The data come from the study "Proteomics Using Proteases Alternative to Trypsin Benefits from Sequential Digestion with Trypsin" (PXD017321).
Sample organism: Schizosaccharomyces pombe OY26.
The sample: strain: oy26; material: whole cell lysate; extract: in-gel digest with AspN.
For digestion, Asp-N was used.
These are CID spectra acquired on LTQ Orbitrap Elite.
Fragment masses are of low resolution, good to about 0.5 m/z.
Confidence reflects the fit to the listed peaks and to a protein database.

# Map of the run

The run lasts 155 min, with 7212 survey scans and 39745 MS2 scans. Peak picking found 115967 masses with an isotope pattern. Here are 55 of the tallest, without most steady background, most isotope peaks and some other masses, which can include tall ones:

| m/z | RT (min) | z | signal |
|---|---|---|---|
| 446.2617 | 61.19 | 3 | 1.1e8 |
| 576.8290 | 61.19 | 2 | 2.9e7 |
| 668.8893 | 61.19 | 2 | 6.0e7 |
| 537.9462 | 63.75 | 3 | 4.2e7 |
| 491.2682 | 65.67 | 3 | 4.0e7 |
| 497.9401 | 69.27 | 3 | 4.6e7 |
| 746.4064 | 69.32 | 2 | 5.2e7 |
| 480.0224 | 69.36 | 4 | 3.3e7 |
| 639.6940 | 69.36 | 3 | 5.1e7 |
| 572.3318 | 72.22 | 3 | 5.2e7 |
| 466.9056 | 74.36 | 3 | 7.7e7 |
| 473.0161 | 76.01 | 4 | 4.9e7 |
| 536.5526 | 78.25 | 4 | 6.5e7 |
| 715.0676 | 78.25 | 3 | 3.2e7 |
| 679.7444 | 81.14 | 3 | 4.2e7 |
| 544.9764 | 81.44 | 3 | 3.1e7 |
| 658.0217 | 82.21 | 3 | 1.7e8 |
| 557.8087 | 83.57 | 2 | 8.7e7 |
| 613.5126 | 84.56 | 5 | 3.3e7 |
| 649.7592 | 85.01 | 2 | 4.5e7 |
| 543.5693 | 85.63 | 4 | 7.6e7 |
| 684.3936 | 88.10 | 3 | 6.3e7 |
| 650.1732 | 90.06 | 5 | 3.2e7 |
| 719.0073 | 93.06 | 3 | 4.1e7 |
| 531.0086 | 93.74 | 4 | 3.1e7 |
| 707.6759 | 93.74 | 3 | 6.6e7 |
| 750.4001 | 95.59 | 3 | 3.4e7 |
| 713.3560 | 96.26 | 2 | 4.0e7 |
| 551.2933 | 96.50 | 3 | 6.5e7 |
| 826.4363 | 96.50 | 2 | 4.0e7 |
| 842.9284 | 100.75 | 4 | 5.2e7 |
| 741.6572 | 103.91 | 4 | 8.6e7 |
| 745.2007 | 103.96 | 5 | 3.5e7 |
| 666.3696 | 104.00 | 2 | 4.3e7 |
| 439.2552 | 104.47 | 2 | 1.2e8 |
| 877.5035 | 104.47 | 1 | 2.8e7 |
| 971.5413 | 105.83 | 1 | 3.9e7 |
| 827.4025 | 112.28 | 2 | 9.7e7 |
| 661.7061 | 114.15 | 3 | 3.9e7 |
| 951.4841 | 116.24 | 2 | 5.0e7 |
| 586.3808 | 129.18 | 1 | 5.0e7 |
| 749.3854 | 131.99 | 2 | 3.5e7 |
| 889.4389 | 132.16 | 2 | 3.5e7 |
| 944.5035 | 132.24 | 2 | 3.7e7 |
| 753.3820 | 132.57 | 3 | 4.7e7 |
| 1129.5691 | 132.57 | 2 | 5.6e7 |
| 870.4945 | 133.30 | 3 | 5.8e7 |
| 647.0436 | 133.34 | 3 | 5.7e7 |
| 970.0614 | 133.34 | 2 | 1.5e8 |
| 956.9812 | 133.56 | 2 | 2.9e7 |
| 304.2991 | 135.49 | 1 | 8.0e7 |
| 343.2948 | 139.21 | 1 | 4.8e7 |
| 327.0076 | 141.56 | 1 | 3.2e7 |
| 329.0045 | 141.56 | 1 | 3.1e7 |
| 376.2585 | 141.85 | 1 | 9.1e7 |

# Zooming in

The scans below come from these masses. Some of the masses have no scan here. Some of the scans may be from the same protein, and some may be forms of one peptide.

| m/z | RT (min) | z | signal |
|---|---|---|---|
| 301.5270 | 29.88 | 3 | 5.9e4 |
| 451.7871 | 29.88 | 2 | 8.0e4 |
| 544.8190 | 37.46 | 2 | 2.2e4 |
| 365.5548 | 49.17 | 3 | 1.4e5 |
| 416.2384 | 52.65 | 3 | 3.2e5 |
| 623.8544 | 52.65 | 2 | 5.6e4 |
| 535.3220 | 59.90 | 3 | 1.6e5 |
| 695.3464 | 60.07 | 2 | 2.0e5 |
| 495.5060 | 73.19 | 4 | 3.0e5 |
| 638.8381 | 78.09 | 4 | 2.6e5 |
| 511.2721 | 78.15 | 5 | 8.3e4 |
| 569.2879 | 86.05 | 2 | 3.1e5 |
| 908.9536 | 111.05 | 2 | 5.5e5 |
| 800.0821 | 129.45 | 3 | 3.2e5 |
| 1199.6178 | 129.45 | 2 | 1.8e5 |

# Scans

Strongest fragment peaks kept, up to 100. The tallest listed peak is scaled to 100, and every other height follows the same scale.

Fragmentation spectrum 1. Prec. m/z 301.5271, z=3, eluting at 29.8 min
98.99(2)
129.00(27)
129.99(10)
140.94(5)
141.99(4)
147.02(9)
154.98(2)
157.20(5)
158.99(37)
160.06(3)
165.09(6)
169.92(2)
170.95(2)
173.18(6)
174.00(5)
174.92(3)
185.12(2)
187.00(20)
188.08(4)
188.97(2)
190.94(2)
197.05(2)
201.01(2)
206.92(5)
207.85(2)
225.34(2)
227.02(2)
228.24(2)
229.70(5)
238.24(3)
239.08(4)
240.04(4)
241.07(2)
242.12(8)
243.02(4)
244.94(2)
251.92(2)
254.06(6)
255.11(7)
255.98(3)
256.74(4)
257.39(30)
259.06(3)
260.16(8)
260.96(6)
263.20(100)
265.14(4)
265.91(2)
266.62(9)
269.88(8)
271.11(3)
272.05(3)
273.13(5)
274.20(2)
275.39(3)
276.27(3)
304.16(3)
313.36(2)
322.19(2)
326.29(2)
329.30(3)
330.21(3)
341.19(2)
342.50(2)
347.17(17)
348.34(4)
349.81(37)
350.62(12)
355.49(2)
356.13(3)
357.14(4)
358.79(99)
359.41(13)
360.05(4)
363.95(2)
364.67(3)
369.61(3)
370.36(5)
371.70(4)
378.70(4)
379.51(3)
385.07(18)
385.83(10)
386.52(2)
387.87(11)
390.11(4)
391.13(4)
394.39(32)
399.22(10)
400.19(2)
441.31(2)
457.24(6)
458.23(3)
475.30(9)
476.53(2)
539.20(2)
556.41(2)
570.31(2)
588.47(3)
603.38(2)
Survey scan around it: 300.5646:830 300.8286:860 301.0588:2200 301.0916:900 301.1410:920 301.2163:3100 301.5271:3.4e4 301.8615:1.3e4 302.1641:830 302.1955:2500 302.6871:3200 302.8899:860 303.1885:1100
Possible identities:
1. DALKKSLK [99%]
Labelled peaks:
147.02 → y1
260.16 → y2
347.17 → y3
475.30 → y4
603.38 → y5
358.79 → y6^2
394.39 → y7^2
263.20 → y7^3
187.00 → b2
129.00 → y1-18
349.81 → y6-18^2
158.99 → a2

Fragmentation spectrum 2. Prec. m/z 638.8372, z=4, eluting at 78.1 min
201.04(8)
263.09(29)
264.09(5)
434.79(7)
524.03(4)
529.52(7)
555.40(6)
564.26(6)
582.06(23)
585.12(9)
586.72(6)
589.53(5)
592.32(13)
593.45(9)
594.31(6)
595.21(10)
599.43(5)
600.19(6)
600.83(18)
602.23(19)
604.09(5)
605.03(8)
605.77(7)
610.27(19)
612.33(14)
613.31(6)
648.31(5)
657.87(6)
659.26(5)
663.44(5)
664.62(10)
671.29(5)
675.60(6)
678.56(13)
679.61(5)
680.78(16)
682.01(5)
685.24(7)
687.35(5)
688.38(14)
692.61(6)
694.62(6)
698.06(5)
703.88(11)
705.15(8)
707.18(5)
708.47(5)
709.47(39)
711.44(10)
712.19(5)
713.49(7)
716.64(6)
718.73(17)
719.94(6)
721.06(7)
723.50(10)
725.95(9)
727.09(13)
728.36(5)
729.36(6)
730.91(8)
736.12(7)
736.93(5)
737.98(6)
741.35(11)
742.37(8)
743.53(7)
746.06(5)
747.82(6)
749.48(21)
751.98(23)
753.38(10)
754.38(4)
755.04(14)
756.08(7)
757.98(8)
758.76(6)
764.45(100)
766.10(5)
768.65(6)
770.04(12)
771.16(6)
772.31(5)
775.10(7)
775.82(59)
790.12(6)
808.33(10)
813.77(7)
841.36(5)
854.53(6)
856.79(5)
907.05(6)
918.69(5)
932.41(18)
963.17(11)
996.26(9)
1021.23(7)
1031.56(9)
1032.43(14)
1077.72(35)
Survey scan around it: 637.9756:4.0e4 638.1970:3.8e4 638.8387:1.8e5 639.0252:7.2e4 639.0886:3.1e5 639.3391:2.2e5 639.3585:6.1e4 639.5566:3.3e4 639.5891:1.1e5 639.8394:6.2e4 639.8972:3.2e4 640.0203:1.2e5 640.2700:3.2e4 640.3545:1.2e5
Possible identities:
1. DIAKAEC[+57.0215]ARLAKEQNLEVIHPF [99%]
Labelled peaks:
263.09 → y2
612.33 → y5
741.35 → y6
854.53 → y7
963.17 → y16^2
709.47 → y18^3
751.98 → y19^3
775.82 → y20^3
664.62 → b12^2
680.78 → b18^3
764.45 → b20^3
610.27 → b6-18

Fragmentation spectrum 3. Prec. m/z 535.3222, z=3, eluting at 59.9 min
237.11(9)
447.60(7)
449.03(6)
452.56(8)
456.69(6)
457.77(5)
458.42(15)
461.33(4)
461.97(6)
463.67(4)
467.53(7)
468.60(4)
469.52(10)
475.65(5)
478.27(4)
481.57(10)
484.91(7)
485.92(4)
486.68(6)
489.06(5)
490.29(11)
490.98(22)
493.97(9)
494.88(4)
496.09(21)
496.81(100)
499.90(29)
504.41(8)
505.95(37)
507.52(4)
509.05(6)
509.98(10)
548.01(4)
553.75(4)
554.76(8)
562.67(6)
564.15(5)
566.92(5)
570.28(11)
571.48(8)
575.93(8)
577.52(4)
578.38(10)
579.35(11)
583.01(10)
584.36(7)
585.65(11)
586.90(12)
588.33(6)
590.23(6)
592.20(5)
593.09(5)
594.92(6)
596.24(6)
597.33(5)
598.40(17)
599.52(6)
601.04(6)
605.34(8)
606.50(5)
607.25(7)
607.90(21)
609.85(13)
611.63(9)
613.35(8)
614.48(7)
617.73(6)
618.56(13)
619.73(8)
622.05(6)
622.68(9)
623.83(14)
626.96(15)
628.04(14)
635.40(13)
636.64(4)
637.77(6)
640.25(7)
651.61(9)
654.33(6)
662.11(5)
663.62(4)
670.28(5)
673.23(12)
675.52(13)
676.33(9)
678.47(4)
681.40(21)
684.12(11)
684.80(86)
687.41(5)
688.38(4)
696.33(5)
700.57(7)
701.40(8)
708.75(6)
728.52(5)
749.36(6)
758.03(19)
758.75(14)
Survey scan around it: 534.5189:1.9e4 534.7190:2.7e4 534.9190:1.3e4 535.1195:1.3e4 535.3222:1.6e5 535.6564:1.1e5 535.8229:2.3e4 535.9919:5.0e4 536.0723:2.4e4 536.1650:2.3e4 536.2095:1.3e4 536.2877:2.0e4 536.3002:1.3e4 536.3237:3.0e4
Possible identities:
1. DKKRVTLKEVGLFA [99%]
Labelled peaks:
505.95 → y5
496.81 → y13^3
684.80 → b12^2
758.03 → b13^2

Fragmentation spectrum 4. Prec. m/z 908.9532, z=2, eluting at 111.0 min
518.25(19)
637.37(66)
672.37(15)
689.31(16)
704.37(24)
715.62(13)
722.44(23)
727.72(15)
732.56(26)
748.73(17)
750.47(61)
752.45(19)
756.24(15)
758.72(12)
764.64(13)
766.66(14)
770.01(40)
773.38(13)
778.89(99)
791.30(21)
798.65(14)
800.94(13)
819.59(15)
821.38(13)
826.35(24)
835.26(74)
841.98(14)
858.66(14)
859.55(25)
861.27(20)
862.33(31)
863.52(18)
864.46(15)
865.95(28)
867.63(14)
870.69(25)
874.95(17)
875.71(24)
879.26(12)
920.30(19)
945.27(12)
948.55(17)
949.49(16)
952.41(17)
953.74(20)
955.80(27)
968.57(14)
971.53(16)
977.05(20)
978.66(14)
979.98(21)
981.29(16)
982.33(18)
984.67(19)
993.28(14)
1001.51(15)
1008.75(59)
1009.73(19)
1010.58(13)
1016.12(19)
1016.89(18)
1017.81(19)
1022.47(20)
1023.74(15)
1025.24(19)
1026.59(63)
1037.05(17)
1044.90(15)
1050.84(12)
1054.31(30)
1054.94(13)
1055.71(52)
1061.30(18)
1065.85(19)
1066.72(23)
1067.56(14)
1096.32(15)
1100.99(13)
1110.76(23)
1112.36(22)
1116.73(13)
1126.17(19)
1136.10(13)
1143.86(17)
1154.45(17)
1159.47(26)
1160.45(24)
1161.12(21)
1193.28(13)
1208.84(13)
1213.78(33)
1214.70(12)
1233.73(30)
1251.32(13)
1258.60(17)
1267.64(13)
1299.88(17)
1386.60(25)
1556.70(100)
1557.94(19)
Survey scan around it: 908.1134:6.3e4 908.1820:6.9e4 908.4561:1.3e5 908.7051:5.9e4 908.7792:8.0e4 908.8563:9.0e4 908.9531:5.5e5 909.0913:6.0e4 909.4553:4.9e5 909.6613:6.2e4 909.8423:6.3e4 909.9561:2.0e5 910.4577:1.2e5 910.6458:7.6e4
Possible identities:
1. DSSIDC[+57.0215]LEPKLQGIIE [99%]
Labelled peaks:
672.37 → y6
1026.59 → y9
518.25 → b5
791.30 → b7
920.30 → b8
1258.60 → b11
1386.60 → b12
1556.70 → b14
778.89 → b14^2
773.38 → b7-18

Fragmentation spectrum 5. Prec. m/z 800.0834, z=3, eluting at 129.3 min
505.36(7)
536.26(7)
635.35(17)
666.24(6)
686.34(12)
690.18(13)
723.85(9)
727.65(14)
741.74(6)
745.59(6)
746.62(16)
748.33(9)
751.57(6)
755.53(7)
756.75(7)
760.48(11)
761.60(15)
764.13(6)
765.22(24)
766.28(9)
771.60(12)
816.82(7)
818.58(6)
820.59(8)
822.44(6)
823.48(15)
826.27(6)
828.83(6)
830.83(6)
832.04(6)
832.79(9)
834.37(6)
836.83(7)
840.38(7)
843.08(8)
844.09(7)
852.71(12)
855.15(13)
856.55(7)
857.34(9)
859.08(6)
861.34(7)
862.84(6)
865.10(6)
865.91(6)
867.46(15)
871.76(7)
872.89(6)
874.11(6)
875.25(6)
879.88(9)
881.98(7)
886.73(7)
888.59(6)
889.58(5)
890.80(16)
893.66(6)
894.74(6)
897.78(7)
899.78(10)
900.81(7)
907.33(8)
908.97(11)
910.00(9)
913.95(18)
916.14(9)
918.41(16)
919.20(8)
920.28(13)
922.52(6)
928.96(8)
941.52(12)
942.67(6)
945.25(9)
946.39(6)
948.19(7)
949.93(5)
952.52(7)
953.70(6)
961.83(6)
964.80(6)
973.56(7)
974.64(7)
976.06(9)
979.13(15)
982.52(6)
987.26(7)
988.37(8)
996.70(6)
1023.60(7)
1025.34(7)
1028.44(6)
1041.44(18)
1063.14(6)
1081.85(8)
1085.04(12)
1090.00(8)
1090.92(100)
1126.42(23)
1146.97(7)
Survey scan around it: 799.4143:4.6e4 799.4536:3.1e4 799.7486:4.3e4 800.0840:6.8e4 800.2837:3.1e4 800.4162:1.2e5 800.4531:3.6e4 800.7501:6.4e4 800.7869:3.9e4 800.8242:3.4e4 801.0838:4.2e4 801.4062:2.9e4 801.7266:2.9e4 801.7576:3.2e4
Possible identities:
1. DRATELPLILQQISEQNMVAE [90%]
Labelled peaks:
907.33 → y8
686.34 → b6
690.18 → b12^2
746.62 → b13^2
918.41 → b16^2
1041.44 → b18^2
1090.92 → b19^2
1126.42 → b20^2

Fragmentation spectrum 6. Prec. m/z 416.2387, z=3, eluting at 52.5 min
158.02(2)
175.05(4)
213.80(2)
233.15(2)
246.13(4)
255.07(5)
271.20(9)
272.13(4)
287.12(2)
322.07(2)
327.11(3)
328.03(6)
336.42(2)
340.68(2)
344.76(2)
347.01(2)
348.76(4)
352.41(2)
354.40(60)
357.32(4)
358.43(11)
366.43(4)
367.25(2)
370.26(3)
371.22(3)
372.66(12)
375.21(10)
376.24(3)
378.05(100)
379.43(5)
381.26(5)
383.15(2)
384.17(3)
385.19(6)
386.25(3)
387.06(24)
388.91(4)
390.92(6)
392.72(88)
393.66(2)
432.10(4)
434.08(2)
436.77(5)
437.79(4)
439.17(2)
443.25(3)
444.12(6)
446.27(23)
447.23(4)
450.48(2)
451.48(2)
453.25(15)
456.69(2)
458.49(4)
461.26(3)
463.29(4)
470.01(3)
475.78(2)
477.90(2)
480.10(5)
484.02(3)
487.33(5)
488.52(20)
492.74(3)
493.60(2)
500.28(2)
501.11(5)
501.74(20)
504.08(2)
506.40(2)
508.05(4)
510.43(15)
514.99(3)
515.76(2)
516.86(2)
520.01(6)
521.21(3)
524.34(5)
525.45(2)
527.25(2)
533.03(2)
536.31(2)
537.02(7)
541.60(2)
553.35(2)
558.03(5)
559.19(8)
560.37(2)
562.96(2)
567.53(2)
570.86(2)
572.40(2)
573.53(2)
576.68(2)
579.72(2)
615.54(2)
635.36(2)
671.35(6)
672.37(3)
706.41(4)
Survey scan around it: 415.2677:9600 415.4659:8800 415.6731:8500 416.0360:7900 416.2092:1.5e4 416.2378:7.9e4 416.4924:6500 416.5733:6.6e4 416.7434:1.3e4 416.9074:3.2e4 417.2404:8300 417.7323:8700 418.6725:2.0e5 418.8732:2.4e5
Possible identities:
1. DRLRFIAERA [99%]
Labelled peaks:
246.13 → y2
375.21 → y3
446.27 → y4
559.19 → y5
706.41 → y6
488.52 → y8^2
378.05 → y9^3
385.19 → b3
501.74 → b8^2
271.20 → b4^2 or y5-18^2
392.72 → b6-18^2 or b6-17^2
376.24 → y3+i
447.23 → y4+i
560.37 → y5+i

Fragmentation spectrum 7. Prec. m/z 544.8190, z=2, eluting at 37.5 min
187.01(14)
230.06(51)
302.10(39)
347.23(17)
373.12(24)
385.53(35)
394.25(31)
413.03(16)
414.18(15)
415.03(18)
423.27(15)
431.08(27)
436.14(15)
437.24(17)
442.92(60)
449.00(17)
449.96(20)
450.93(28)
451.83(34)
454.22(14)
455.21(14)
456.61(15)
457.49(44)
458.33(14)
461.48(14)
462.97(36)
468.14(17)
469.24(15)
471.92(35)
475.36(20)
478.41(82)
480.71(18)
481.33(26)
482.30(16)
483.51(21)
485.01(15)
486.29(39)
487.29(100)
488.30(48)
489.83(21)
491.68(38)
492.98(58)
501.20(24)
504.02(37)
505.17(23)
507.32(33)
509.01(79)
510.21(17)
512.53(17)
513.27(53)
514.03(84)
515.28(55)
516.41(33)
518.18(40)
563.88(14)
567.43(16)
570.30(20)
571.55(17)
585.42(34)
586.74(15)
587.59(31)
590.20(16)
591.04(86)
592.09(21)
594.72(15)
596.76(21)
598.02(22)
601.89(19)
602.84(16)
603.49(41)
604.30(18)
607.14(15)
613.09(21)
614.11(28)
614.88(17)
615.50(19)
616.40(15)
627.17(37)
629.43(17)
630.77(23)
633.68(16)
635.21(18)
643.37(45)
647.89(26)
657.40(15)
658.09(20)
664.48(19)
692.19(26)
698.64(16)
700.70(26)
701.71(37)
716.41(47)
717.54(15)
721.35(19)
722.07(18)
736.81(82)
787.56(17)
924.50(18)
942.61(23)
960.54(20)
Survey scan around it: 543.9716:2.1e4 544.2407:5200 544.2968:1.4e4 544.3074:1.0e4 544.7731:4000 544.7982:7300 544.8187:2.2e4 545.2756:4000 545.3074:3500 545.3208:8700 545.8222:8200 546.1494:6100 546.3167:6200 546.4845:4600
Relative to scan 1, the neutral mass is about 186.06 Da heavier. Recurring here: that scan's b2, y3, y4, y5 and y7^2. Shifted by that mass, divided by the ion's charge: scan 1's y6^2 to 451.83 (y8^2 here).
Possible identities:
1. DADALKKSLK [99%]
Labelled peaks:
347.23 → y3
475.36 → y4
603.49 → y5
716.41 → y6
787.56 → y7
394.25 → y7^2
451.83 → y8^2
487.29 → y9^2
187.01 → b2
302.10 → b3
373.12 → b4
486.29 → b5
942.61 → b9
924.50 → b9-18
604.30 → y5+i
717.54 → y6+i

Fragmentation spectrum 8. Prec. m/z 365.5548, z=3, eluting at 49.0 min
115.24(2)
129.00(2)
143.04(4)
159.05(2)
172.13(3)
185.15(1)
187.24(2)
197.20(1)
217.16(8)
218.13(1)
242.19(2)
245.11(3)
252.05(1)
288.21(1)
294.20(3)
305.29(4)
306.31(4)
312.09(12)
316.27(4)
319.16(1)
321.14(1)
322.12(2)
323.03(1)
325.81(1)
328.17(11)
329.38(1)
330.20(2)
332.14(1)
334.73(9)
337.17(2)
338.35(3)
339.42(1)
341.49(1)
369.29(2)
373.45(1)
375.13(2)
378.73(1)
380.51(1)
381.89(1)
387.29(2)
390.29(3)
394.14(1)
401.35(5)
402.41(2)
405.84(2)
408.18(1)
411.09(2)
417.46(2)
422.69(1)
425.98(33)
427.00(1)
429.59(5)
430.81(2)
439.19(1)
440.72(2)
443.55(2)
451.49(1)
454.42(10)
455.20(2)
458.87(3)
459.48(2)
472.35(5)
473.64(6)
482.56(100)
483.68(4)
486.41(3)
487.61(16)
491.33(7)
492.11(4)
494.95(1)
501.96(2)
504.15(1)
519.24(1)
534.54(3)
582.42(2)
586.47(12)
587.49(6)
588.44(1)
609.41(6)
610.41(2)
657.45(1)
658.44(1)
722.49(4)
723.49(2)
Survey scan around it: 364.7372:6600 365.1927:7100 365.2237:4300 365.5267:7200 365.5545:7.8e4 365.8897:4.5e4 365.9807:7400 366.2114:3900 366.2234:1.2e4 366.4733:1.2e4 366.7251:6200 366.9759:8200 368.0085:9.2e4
Possible identities:
1. MLKIHRPSI [99%]
Labelled peaks:
316.27 → y3
472.35 → y4
609.41 → y5
305.29 → y5^2
722.49 → y6
425.98 → y7^2
245.11 → b2
486.41 → b4
312.09 → b5^2
390.29 → b6^2
454.42 → y4-18
217.16 → a2
482.56 → y8^2 or b8^2
610.41 → y5+i
723.49 → y6+i

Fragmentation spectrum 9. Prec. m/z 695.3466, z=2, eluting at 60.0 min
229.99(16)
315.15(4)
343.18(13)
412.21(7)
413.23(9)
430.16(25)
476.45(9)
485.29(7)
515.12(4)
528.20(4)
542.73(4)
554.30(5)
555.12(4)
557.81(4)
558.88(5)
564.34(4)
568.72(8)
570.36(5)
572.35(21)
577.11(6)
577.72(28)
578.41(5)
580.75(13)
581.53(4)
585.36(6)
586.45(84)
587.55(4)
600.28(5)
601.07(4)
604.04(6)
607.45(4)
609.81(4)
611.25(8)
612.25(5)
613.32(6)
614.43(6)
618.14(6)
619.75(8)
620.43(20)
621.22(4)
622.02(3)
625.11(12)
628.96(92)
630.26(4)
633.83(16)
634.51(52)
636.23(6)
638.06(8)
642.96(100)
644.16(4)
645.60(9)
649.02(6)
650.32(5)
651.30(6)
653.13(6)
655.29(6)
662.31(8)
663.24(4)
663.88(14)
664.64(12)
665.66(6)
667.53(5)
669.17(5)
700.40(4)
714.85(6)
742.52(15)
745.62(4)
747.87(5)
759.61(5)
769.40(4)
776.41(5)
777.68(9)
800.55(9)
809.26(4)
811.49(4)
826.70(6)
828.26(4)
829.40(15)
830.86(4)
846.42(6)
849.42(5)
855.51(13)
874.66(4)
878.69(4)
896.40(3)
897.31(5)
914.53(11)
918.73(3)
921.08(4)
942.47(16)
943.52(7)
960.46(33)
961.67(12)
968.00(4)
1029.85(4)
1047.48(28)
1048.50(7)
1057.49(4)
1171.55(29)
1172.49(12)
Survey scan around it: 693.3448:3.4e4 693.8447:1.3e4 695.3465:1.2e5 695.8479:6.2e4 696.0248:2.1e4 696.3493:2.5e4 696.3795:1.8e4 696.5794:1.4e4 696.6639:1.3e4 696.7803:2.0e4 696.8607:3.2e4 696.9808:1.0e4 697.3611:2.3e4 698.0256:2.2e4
Possible identities:
1. DNISPSTAQKEIS [99%]
Labelled peaks:
776.41 → y7
960.46 → y9
1047.48 → y10
580.75 → y11^2
229.99 → b2
343.18 → b3
430.16 → b4
914.53 → b9
1171.55 → b11
586.45 → b11^2
642.96 → b12^2
846.42 → y8-17
942.47 → y9-18
628.96 → y12-18^2
412.21 → b4-18
413.23 → b4-17
769.40 → b8-17
896.40 → b9-18
897.31 → b9-17
315.15 → a3
1048.50 → y10+i
1172.49 → b11+i

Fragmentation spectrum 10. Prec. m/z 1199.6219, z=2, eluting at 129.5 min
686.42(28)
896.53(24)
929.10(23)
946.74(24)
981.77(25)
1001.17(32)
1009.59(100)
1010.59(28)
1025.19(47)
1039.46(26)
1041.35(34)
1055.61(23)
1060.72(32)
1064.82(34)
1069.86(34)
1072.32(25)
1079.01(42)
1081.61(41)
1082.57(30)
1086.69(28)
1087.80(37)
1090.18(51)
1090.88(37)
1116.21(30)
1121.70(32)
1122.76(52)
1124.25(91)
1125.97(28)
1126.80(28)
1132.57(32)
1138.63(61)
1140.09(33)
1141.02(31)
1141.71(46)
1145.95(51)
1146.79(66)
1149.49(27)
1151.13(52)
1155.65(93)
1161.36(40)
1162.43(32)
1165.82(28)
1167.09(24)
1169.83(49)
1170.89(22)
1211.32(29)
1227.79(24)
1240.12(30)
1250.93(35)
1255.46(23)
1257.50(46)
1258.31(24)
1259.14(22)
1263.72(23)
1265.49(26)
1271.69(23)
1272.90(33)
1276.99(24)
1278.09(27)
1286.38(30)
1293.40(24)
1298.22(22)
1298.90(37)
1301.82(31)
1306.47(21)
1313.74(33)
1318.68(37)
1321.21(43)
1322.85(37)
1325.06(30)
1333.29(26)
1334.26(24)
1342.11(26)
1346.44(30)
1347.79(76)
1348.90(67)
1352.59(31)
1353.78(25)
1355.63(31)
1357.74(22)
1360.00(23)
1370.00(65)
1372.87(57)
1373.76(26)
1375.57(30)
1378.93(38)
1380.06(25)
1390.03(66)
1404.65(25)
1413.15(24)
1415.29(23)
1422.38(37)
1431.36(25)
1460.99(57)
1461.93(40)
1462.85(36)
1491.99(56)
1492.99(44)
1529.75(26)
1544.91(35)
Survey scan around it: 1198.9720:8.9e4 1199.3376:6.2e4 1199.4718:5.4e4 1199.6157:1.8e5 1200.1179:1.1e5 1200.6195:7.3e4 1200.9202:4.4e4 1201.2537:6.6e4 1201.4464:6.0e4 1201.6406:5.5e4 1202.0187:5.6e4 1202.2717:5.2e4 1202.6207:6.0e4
Possible identities:
1. DRATELPLILQQISEQNMVAE [90%]
Labelled peaks:
686.42 → b6
896.53 → b8
1009.59 → b9
1122.76 → b10
1250.93 → b11
1378.93 → b12
1491.99 → b13
981.77 → a9
1010.59 → b9+i
1380.06 → b12+i
1492.99 → b13+i

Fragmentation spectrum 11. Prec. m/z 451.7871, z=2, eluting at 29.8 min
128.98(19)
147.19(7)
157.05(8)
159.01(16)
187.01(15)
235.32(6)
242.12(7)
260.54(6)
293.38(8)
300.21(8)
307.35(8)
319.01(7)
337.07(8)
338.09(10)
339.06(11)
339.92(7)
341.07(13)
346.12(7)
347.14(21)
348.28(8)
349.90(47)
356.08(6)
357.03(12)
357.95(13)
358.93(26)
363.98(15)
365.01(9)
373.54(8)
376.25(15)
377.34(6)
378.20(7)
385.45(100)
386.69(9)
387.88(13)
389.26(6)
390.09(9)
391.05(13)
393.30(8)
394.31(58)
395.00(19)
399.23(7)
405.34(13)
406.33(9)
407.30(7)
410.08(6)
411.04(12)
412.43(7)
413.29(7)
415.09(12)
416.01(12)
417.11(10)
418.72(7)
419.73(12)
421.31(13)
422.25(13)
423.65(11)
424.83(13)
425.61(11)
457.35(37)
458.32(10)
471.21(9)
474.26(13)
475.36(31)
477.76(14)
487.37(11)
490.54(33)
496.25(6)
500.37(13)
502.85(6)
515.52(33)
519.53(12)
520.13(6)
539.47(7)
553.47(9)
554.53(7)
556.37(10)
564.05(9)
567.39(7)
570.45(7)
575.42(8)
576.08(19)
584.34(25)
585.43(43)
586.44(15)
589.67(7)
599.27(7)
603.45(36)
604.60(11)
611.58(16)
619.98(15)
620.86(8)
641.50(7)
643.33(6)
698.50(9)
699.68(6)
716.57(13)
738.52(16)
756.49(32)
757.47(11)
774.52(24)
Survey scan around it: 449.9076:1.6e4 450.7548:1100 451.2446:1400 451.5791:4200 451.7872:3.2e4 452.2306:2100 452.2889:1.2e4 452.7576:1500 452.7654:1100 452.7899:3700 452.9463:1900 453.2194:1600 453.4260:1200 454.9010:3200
The same neutral mass as scan 1, in a different charge state and at about the same time. The peaks in common include that scan's b2, y1, y3, y4, y5, y6^2 and y7^2.
Possible identities:
1. DALKKSLK [99%]
Labelled peaks:
147.19 → y1
347.14 → y3
475.36 → y4
603.45 → y5
716.57 → y6
358.93 → y6^2
394.31 → y7^2
187.01 → b2
300.21 → b3
556.37 → b5
643.33 → b6
756.49 → b7
242.12 → y2-18
698.50 → y6-18
738.52 → b7-18
159.01 → a2
604.60 → y5+i
757.47 → b7+i

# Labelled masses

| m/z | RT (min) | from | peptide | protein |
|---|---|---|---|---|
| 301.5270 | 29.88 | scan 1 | DALKKSLK | SPBC1677.03c |
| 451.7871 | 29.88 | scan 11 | DALKKSLK | SPBC1677.03c |
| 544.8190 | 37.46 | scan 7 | DADALKKSLK | SPBC1677.03c |
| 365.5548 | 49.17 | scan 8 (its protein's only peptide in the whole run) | MLKIHRPSI | SPAC1B2.03c (rests on one peptide) |
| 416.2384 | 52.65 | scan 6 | DRLRFIAERA | SPBC1677.03c |
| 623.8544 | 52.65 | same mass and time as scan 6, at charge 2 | DRLRFIAERA | SPBC1677.03c |
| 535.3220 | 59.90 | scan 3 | DKKRVTLKEVGLFA | SPBC1677.03c |
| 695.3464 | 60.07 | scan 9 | DNISPSTAQKEIS | SPBC1677.03c |
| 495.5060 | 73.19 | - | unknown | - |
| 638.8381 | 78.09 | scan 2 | DIAKAEC[+57.0215]ARLAKEQNLEVIHPF | SPBC1677.03c |
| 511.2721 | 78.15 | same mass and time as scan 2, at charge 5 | DIAKAEC[+57.0215]ARLAKEQNLEVIHPF | SPBC1677.03c |
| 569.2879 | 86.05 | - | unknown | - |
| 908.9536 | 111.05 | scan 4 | DSSIDC[+57.0215]LEPKLQGIIE | SPBC1677.03c |
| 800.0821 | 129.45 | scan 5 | DRATELPLILQQISEQNMVAE | SPBC1677.03c |
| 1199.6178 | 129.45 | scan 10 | DRATELPLILQQISEQNMVAE | SPBC1677.03c |

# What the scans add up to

- Scans 1, 2, 3, 4, 5, 6, 7, 9, 10 and 11: 8 peptides of Threonine dehydratase, mitochondrial (SPBC1677.03c, O94634). These scans cover residues 51-79, 218-239, 300-323, 408-417 and 473-493 of its 600 residues.